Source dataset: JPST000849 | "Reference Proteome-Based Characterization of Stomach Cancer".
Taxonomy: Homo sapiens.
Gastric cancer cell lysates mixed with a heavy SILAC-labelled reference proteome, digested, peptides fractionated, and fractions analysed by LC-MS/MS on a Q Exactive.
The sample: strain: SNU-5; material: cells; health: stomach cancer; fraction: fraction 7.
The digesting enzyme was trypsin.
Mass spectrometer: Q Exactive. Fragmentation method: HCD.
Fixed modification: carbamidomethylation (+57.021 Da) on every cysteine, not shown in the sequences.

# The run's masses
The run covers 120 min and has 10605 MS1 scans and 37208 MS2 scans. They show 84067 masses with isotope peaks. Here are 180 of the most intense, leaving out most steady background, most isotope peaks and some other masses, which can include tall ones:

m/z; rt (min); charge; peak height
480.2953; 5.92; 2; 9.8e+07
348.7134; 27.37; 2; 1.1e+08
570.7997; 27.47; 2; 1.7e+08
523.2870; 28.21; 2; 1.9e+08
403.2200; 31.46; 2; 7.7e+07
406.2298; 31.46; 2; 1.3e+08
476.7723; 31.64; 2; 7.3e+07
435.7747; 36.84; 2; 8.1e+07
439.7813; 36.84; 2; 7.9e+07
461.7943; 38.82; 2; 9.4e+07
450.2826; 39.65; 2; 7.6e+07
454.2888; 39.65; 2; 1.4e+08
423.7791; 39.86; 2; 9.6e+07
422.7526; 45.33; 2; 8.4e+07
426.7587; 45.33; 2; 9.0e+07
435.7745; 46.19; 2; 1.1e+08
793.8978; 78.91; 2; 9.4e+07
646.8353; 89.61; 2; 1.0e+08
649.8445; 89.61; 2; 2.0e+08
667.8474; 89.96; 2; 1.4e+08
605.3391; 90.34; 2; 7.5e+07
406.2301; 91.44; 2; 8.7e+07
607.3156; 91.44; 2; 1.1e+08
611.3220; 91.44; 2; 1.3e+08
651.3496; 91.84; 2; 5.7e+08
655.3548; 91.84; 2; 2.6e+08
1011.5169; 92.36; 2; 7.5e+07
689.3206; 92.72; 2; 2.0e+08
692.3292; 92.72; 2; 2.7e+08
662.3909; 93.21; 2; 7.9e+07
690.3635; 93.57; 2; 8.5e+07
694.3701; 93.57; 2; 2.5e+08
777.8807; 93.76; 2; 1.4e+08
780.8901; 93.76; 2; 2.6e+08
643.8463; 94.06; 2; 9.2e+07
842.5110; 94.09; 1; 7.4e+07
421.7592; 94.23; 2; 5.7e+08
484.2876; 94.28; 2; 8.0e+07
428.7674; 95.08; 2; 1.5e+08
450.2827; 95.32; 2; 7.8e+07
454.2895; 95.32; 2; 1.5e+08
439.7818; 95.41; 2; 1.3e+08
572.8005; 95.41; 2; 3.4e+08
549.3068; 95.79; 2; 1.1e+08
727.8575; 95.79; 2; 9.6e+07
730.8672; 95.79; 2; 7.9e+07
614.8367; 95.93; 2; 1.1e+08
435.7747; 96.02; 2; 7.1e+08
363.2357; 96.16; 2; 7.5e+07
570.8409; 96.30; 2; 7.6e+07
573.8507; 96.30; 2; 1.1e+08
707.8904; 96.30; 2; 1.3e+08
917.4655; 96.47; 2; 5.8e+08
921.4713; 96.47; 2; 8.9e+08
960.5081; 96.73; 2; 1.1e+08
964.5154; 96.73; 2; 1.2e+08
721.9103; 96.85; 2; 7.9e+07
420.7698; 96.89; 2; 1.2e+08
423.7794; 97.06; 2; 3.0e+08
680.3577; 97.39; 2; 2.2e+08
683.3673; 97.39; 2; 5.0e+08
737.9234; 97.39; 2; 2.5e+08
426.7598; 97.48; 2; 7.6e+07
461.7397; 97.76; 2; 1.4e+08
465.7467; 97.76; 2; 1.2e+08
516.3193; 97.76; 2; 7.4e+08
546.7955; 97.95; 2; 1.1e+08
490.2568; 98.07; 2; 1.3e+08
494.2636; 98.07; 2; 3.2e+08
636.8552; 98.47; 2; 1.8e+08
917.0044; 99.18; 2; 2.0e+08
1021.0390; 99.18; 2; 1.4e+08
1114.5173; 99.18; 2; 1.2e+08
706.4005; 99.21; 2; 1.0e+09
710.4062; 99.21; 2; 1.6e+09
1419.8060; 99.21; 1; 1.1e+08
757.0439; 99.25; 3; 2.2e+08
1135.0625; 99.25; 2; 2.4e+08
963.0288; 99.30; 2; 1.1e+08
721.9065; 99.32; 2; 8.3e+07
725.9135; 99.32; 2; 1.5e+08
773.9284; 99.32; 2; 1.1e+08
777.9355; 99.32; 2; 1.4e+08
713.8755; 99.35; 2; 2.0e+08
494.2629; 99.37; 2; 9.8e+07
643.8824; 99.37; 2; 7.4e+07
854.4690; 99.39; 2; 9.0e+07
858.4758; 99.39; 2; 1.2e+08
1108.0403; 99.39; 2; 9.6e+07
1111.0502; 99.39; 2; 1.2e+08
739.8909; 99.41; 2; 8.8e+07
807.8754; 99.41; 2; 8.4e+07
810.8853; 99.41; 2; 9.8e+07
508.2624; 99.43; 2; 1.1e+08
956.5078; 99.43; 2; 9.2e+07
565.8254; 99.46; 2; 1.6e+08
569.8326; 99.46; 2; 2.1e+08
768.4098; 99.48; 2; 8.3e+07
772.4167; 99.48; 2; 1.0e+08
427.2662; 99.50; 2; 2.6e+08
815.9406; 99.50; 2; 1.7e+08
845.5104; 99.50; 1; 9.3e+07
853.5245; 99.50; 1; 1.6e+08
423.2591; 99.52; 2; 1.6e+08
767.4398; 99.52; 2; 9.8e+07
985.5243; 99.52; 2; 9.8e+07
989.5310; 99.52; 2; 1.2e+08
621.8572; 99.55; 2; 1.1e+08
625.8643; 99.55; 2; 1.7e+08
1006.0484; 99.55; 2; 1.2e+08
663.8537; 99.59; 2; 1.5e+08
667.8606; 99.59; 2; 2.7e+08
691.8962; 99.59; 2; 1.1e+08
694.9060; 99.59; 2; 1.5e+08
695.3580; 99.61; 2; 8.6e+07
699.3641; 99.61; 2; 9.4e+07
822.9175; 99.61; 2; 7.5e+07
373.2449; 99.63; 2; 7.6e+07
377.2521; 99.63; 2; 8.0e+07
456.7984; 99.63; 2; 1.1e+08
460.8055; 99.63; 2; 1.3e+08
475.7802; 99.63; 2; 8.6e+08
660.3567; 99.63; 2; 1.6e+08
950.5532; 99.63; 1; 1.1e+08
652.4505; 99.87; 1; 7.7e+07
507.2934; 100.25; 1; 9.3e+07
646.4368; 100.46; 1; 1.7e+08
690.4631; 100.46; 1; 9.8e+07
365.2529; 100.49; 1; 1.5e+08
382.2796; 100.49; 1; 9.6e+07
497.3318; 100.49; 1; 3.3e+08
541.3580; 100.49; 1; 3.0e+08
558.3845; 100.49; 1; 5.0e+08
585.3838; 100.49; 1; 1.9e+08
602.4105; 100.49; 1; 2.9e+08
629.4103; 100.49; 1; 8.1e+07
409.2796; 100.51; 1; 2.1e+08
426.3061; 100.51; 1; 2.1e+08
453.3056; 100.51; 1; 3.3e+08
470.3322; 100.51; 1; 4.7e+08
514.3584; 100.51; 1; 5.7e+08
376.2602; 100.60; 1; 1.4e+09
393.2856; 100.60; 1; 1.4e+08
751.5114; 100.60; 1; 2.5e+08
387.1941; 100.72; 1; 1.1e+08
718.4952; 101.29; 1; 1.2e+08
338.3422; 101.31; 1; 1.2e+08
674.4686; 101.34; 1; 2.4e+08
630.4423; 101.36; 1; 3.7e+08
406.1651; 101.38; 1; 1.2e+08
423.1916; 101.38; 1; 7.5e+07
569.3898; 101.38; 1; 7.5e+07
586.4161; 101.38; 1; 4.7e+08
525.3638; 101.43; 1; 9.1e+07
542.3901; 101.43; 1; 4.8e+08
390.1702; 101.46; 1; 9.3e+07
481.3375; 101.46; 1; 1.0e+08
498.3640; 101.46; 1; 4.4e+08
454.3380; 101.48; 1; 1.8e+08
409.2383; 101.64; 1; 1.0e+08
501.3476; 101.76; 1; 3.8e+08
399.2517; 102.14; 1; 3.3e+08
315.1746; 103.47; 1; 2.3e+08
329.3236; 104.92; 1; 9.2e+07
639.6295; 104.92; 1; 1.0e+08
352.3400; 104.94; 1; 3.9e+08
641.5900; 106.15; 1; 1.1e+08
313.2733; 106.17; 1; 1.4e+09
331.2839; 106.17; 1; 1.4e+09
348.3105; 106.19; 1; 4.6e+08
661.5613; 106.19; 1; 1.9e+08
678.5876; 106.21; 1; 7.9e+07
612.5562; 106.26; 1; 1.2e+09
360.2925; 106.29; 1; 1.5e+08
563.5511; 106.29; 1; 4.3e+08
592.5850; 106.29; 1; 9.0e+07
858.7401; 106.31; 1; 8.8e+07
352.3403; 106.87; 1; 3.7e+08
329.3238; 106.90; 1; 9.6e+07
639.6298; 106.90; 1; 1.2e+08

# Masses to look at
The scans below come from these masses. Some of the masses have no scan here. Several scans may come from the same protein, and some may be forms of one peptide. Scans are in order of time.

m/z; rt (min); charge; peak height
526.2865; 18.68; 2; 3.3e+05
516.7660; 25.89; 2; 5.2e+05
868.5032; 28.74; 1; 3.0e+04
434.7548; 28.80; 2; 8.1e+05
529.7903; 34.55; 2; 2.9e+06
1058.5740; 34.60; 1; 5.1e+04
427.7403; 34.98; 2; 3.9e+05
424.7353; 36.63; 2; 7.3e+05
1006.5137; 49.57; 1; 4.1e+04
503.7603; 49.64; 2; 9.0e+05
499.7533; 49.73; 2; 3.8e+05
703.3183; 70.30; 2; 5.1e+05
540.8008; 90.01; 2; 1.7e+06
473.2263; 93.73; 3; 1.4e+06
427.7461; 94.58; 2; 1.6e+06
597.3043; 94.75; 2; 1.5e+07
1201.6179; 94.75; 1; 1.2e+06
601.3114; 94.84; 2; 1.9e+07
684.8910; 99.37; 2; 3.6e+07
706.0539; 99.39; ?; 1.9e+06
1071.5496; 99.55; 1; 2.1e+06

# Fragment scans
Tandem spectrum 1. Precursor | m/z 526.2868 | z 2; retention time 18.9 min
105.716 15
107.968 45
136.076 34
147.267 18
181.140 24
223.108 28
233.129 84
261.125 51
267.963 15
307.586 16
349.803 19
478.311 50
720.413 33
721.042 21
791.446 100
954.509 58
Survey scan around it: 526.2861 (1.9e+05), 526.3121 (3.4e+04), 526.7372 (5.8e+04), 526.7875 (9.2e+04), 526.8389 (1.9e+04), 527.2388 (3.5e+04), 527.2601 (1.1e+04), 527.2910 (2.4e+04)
Ions assigned:
- 181.140: y(1)
- 478.311: y(4)
- 720.413: y(6)
- 791.446: y(7)
- 954.509: y(8)
- 261.125: b(2)
- 233.129: a(2)
- 136.076: imm. Y
Hits: {"PYANQPTVR[+6.0201]": "high, 99%"}

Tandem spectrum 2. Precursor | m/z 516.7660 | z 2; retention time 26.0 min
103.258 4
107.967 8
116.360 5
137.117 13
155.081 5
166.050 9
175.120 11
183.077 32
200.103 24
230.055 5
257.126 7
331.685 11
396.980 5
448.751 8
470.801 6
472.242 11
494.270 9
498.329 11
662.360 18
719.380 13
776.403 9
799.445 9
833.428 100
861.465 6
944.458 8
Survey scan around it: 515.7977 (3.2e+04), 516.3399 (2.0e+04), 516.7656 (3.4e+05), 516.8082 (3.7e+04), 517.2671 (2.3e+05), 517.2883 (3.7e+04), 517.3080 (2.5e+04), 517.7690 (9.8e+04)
Ions assigned:
- 175.120: y(1)
- 494.270: y(4)
- 662.360: y(6)
- 331.685: y(6) 2+
- 719.380: y(7)
- 776.403: y(8)
- 833.428: y(9)
- 200.103: b(2)
- 257.126: b(3)
- 944.458: y(10)-NH3
- 472.242: y(10)-H2O 2+
- 183.077: b(2)-NH3
- 155.081: GP internal
Hits: {"AQGGGPATAFR": "high, 99%"}

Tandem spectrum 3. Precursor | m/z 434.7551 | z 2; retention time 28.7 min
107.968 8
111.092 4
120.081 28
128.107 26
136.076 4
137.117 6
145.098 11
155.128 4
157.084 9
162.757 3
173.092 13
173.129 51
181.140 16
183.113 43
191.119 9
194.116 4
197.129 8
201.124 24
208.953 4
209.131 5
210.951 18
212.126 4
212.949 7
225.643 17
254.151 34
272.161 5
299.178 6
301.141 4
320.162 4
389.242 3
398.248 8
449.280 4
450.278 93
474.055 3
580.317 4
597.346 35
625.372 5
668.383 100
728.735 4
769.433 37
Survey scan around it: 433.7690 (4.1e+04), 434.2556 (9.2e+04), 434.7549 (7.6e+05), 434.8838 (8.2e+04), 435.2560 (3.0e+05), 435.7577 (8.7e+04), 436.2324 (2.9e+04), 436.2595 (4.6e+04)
Ions assigned:
- 181.140: y(1)
- 450.278: y(4)
- 225.643: y(4) 2+
- 597.346: y(5)
- 299.178: y(5) 2+
- 668.383: y(6)
- 769.433: y(7)
- 201.124: b(2)
- 272.161: b(3)
- 580.317: y(5)-NH3
- 183.113: b(2)-H2O
- 254.151: b(3)-H2O
- 173.129: a(2)
- 145.098: TA-CO internal
- 173.092: TA internal
- 320.162: TAF internal
- 120.081: imm. F
Hits: {"VTAFPATR[+6.0201]": "high, 98%"}

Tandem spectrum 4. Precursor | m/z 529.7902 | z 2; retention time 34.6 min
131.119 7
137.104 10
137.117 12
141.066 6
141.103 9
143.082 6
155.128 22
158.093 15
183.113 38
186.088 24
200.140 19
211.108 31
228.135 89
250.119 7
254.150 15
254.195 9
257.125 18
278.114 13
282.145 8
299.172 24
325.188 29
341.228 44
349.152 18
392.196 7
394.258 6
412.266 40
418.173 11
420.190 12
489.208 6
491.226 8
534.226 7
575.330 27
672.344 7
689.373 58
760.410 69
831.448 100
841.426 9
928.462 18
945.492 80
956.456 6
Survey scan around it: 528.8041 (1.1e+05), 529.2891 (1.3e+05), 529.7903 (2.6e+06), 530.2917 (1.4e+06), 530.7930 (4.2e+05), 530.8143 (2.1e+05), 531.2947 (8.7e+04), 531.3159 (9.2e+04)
Ions assigned:
- 155.128: y(1)
- 254.195: y(2)
- 341.228: y(3)
- 412.266: y(4)
- 575.330: y(5)
- 689.373: y(6)
- 760.410: y(7)
- 831.448: y(8)
- 945.492: y(9)
- 228.135: b(2)
- 299.172: b(3)
- 137.117: y(1)-H2O
- 394.258: y(4)-H2O
- 672.344: y(6)-NH3
- 928.462: y(9)-NH3
- 211.108: b(2)-NH3
- 282.145: b(3)-NH3
- 200.140: a(2)
- 143.082: AA internal
- 158.093: NA-CO internal
- 186.088: NA internal
- 250.119: NY-CO internal
- 257.125: NAA internal
- 278.114: NY internal
- 349.152: ANY internal
- 420.190: AANY internal
Hits: {"INAANYASVK[+8.0142]": "high, 99%"}

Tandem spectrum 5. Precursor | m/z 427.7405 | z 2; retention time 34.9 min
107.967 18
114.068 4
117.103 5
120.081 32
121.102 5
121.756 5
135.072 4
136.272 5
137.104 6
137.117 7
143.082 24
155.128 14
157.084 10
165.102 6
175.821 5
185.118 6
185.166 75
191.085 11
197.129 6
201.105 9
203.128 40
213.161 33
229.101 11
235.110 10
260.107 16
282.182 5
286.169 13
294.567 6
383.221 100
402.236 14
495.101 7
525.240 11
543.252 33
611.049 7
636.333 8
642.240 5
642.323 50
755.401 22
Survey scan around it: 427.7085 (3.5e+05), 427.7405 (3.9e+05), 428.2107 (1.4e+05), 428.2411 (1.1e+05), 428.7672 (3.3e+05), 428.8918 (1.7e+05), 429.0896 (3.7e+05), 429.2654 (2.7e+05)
Ions assigned:
- 155.128: y(1)
- 286.169: y(2)
- 383.221: y(3)
- 543.252: y(4)
- 642.323: y(5)
- 755.401: y(6)
- 213.161: b(2)
- 137.117: y(1)-H2O
- 525.240: y(4)-H2O
- 185.166: a(2)
- 201.105: PM-CO internal
- 229.101: PM internal
- 260.107: VC internal
Hits: {"VLVCPMK[+8.0142]": "high, 99%"}

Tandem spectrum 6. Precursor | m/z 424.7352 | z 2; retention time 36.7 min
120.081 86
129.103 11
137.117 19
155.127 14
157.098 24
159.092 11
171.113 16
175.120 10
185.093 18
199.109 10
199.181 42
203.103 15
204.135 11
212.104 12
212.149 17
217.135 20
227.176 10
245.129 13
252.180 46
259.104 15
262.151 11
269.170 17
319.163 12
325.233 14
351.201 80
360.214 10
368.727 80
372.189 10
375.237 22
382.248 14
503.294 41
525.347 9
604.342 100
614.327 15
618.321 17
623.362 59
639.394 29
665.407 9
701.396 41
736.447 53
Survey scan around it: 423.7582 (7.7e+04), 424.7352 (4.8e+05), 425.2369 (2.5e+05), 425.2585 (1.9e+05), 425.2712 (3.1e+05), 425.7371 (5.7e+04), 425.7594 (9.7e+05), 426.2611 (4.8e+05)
Ions assigned:
- 175.120: y(1)
- 262.151: y(2)
- 375.237: y(3)
- 503.294: y(4)
- 604.342: y(5)
- 701.396: y(6)
- 351.201: y(6) 2+
- 245.129: b(2)
- 217.135: a(2)
- 120.081: imm. F
Hits: {"FPTQLSR": "high, 99%"}

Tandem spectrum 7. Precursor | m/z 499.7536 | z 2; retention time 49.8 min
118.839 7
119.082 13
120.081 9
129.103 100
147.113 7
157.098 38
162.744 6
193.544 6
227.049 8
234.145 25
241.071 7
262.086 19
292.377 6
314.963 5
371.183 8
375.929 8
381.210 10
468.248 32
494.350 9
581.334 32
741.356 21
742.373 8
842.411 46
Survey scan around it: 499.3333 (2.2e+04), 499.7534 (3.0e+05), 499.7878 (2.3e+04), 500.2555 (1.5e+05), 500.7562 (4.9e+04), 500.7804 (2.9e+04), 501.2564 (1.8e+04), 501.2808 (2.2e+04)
Ions assigned:
- 147.113: y(1)
- 234.145: y(2)
- 381.210: y(3)
- 468.248: y(4)
- 581.334: y(5)
- 741.356: y(6)
- 371.183: y(6) 2+
- 842.411: y(7)
- 157.098: b(2)
- 129.103: a(2)
- 262.086: TC internal
- 120.081: imm. F
Hits: {"GVTCLSFSK": "high, 99%"}

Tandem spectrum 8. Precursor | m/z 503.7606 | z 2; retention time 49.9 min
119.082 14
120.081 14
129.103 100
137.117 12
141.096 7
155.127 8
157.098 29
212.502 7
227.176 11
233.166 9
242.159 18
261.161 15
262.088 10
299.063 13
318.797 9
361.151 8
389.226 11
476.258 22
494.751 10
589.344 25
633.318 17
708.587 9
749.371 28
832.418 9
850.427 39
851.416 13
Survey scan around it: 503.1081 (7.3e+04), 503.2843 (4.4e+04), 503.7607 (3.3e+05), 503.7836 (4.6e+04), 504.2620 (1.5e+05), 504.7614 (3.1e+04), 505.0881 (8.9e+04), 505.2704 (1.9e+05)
Against scan 7, this peptide measures about 8.01 Da heavier. Recurring here: that scan's b(2). Shifted by that mass: scan 7's y(1) to 155.127, y(2) to 242.159, y(3) to 389.226, y(4) to 476.258, y(5) to 589.344.
Ions assigned:
- 155.127: y(1)
- 242.159: y(2)
- 389.226: y(3)
- 476.258: y(4)
- 589.344: y(5)
- 749.371: y(6)
- 850.427: y(7)
- 157.098: b(2)
- 137.117: y(1)-H2O
- 832.418: y(7)-H2O
- 129.103: a(2)
- 494.751: precursor-H2O 2+
- 262.088: TC internal
- 120.081: imm. F
Hits: {"GVTCLSFSK[+8.0142]": "high, 99%"}

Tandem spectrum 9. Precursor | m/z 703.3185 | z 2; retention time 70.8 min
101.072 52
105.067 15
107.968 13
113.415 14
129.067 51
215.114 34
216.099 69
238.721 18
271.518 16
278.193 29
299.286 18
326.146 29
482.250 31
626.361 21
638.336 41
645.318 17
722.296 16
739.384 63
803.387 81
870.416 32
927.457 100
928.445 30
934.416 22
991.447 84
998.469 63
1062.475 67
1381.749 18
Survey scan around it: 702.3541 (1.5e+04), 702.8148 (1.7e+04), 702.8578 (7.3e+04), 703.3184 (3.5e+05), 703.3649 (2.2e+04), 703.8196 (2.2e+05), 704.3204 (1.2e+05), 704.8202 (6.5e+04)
Ions assigned:
- 278.193: y(2)
- 482.250: y(4)
- 645.318: y(5)
- 803.387: y(7)
- 991.447: y(9)
- 1062.475: y(10)
- 129.067: b(2)
- 216.099: b(3)
- 638.336: y(6)-CH4SO
- 739.384: y(7)-CH4SO
- 326.146: b(4)-H2O
- 101.072: a(2)
Hits: {"GASQAGMTGYGM[+15.9949]PR[+6.0201]": "high, 99%"}

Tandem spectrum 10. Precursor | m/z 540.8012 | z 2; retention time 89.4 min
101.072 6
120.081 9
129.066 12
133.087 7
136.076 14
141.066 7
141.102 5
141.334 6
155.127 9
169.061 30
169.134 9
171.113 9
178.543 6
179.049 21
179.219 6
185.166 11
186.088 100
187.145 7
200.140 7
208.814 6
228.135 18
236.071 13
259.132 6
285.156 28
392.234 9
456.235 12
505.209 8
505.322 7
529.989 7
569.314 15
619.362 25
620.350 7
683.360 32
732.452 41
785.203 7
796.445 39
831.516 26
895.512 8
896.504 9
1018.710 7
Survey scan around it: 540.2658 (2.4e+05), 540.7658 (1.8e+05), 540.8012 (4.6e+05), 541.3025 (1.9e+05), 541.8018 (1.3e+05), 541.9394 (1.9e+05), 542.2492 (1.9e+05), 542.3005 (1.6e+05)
Ions assigned:
- 456.235: y(3)
- 569.314: y(4)
- 683.360: y(5)
- 796.445: y(6)
- 895.512: y(7)
- 186.088: b(2)
- 285.156: b(3)
- 392.234: y(3)-CH4SO
- 505.322: y(4)-CH4SO
- 619.362: y(5)-CH4SO
- 732.452: y(6)-CH4SO
- 831.516: y(7)-CH4SO
- 169.061: b(2)-NH3
- 200.140: QV-CO internal
- 228.135: QV internal
- 101.072: imm. Q
Hits: {"GQVLNIQM[+15.9949]R[+6.0201]": "high, 99%"}

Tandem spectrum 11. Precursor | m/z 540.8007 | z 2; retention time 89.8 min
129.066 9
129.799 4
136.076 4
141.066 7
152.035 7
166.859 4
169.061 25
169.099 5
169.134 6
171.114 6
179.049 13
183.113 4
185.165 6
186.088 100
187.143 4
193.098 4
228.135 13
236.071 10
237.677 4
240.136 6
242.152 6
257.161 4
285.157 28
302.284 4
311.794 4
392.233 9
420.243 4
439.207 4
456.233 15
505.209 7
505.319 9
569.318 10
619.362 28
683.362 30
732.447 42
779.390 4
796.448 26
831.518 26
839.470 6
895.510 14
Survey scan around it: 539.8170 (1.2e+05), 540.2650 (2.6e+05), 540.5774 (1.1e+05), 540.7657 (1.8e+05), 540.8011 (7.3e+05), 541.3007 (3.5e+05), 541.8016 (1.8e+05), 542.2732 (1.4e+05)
Same precursor as scan 10 and at about the same time. The peaks in common include scan 10's b(2), b(3), y(3), y(4), y(5), y(6) and y(7).
Ions assigned:
- 456.233: y(3)
- 569.318: y(4)
- 683.362: y(5)
- 796.448: y(6)
- 895.510: y(7)
- 186.088: b(2)
- 285.157: b(3)
- 392.233: y(3)-CH4SO
- 439.207: y(3)-NH3
- 505.319: y(4)-CH4SO
- 619.362: y(5)-CH4SO
- 732.447: y(6)-CH4SO
- 831.518: y(7)-CH4SO
- 169.061: b(2)-NH3
- 257.161: a(3)
- 228.135: QV internal
- 242.152: IQ internal
Hits: {"GQVLNIQM[+15.9949]R[+6.0201]": "high, 99%"}

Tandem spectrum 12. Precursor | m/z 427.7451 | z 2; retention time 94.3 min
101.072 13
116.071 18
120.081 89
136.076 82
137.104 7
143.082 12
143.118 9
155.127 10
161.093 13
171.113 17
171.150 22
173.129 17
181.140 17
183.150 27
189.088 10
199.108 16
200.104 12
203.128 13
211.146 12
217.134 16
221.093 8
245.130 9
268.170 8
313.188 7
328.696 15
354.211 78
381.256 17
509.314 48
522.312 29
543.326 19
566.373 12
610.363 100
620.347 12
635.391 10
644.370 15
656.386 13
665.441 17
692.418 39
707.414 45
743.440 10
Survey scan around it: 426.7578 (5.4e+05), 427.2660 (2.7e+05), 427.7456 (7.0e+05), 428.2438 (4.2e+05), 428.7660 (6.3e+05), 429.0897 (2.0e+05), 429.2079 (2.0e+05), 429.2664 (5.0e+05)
Against scan 6, this peptide measures about 6.02 Da heavier. The peaks in common include that scan's b(2). Moved by the same mass: that scan's y(1) to 181.140, y(2) to 268.170, y(3) to 381.256, y(4) to 509.314, y(5) to 610.363.
Ions assigned:
- 181.140: y(1)
- 268.170: y(2)
- 381.256: y(3)
- 509.314: y(4)
- 610.363: y(5)
- 707.414: y(6)
- 354.211: y(6) 2+
- 245.130: b(2)
- 217.134: a(2)
- 171.113: PT-CO internal
- 199.108: PT internal
- 101.072: imm. Q
- 120.081: imm. F
Hits: {"FPTQLSR[+6.0201]": "high, 99%"}

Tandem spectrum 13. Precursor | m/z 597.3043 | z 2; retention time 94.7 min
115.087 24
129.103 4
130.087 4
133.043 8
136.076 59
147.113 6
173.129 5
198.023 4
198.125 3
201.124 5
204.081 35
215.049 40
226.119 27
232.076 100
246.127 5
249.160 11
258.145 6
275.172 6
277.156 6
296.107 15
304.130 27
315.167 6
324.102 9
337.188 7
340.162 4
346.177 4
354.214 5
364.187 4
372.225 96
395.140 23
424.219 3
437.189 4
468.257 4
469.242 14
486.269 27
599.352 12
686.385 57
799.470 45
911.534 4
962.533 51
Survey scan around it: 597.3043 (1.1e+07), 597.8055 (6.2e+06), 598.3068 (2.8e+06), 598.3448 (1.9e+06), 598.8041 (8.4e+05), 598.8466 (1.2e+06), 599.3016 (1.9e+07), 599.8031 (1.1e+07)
Ions assigned:
- 147.113: y(1)
- 275.172: y(2)
- 372.225: y(3)
- 486.269: y(4)
- 599.352: y(5)
- 686.385: y(6)
- 799.470: y(7)
- 962.533: y(8)
- 232.076: b(2)
- 395.140: b(3)
- 129.103: y(1)-H2O
- 130.087: y(1)-NH3
- 258.145: y(2)-NH3
- 354.214: y(3)-H2O
- 468.257: y(4)-H2O
- 469.242: y(4)-NH3
- 204.081: a(2)
- 173.129: LS-CO internal
- 198.125: PQ-CO internal
- 201.124: LS internal
- 226.119: PQ internal
- 249.160: YL-CO internal
- 277.156: YL internal
- 296.107: CY-CO internal
- 315.167: SIN internal
- 324.102: CY internal
- 340.162: NPQ internal
- 346.177: YLS-H2O internal
- 364.187: YLS internal
- 437.189: CYL internal
- 133.043: imm. C(cam)
- 136.076: imm. Y
Hits: {"ACYLSINPQK": "high, 99%"}

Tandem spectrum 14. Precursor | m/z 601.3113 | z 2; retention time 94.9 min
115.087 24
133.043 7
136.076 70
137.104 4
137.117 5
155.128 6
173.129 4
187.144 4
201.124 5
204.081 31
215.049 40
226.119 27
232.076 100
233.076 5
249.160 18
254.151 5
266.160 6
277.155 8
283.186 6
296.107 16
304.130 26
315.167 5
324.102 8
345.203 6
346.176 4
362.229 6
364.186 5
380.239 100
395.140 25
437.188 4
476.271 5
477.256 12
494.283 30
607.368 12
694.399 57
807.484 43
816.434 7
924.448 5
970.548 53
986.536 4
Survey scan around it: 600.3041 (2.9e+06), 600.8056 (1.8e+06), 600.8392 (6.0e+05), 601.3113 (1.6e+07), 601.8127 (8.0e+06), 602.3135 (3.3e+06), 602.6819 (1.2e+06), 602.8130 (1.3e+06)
Against scan 13, the neutral mass is about 8.01 Da heavier. Recurring here: scan 13's b(2) and b(3). Moved by the same mass: scan 13's y(1) to 155.128, y(2) to 283.186, y(3) to 380.239, y(4) to 494.283, y(5) to 607.368.
Ions assigned:
- 155.128: y(1)
- 283.186: y(2)
- 380.239: y(3)
- 494.283: y(4)
- 607.368: y(5)
- 694.399: y(6)
- 807.484: y(7)
- 970.548: y(8)
- 232.076: b(2)
- 395.140: b(3)
- 137.117: y(1)-H2O
- 266.160: y(2)-NH3
- 362.229: y(3)-H2O
- 476.271: y(4)-H2O
- 477.256: y(4)-NH3
- 204.081: a(2)
- 173.129: LS-CO internal
- 201.124: LS internal
- 226.119: PQ internal
- 249.160: YL-CO internal
- 277.155: YL internal
- 296.107: CY-CO internal
- 315.167: SIN internal
- 324.102: CY internal
- 346.176: YLS-H2O internal
- 364.186: YLS internal
- 437.188: CYL internal
- 133.043: imm. C(cam)
- 136.076: imm. Y
Hits: {"ACYLSINPQK[+8.0142]": "high, 99%"}

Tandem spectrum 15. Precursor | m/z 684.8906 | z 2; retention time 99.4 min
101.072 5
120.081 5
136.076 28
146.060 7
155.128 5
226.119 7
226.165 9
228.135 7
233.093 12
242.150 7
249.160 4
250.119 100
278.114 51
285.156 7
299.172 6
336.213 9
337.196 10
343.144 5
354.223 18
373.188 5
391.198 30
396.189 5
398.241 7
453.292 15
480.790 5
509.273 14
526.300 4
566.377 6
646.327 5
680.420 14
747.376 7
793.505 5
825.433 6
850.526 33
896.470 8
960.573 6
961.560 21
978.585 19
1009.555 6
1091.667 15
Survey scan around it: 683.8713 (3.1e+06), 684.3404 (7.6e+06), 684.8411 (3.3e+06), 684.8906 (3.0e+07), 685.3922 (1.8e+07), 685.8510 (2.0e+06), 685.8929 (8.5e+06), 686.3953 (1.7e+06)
Ions assigned:
- 155.128: y(1)
- 226.165: y(2)
- 354.223: y(3)
- 453.292: y(4)
- 566.377: y(5)
- 680.420: y(6)
- 793.505: y(7)
- 850.526: y(8)
- 978.585: y(9)
- 1091.667: y(10)
- 278.114: b(2)
- 391.198: b(3)
- 336.213: y(3)-H2O
- 337.196: y(3)-NH3
- 961.560: y(9)-NH3
- 373.188: b(3)-H2O
- 250.119: a(2)
- 228.135: IN internal
- 242.150: IQ internal
- 285.156: GIN internal
- 299.172: IQG internal
- 398.241: GINL internal
- 101.072: imm. Q
- 136.076: imm. Y
Hits: {"NYIQGINLVQAK[+8.0142]": "high, 99%"}

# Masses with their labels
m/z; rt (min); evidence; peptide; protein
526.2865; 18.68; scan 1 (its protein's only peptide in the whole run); PYANQPTVR[+6.0201]; POLR2C (rests on one peptide)
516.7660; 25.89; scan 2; AQGGGPATAFR; ITGB4
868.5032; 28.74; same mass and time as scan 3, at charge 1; VTAFPATR[+6.0201]; EMC1
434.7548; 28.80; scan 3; VTAFPATR[+6.0201]; EMC1
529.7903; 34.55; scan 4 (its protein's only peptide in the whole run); INAANYASVK[+8.0142]; ABHD14B (rests on one peptide)
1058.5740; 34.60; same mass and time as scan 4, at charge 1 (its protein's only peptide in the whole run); INAANYASVK[+8.0142]; ABHD14B (rests on one peptide)
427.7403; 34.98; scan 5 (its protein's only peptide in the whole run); VLVCPMK[+8.0142]; RBBP5 (rests on one peptide)
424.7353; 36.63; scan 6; FPTQLSR; SMU1
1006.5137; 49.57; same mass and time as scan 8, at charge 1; GVTCLSFSK[+8.0142]; SMU1
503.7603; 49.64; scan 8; GVTCLSFSK[+8.0142]; SMU1
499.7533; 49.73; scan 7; GVTCLSFSK; SMU1
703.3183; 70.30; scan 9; GASQAGMTGYGM[+15.9949]PR[+6.0201]; TAGLN2 (or a close relative)
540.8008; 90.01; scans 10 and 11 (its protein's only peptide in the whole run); GQVLNIQM[+15.9949]R[+6.0201]; SSB (rests on one peptide)
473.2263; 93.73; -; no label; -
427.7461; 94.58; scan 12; FPTQLSR[+6.0201]; SMU1
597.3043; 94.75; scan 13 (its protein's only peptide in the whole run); ACYLSINPQK; ACTR1A (or a close relative) (rests on one peptide)
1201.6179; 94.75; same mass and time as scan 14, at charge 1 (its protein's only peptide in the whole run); ACYLSINPQK[+8.0142]; ACTR1A (or a close relative) (rests on one peptide)
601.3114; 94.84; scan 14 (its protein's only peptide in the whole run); ACYLSINPQK[+8.0142]; ACTR1A (or a close relative) (rests on one peptide)
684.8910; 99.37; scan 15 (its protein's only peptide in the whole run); NYIQGINLVQAK[+8.0142]; MRPL12 (rests on one peptide)
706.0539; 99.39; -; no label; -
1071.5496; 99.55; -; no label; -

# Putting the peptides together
- Scans 6, 7, 8 and 12: 2 peptides of WD40 repeat-containing protein SMU1 (SMU1, Q2TAY7). These scans cover residues 201-207 and 309-317 of its 513 residues.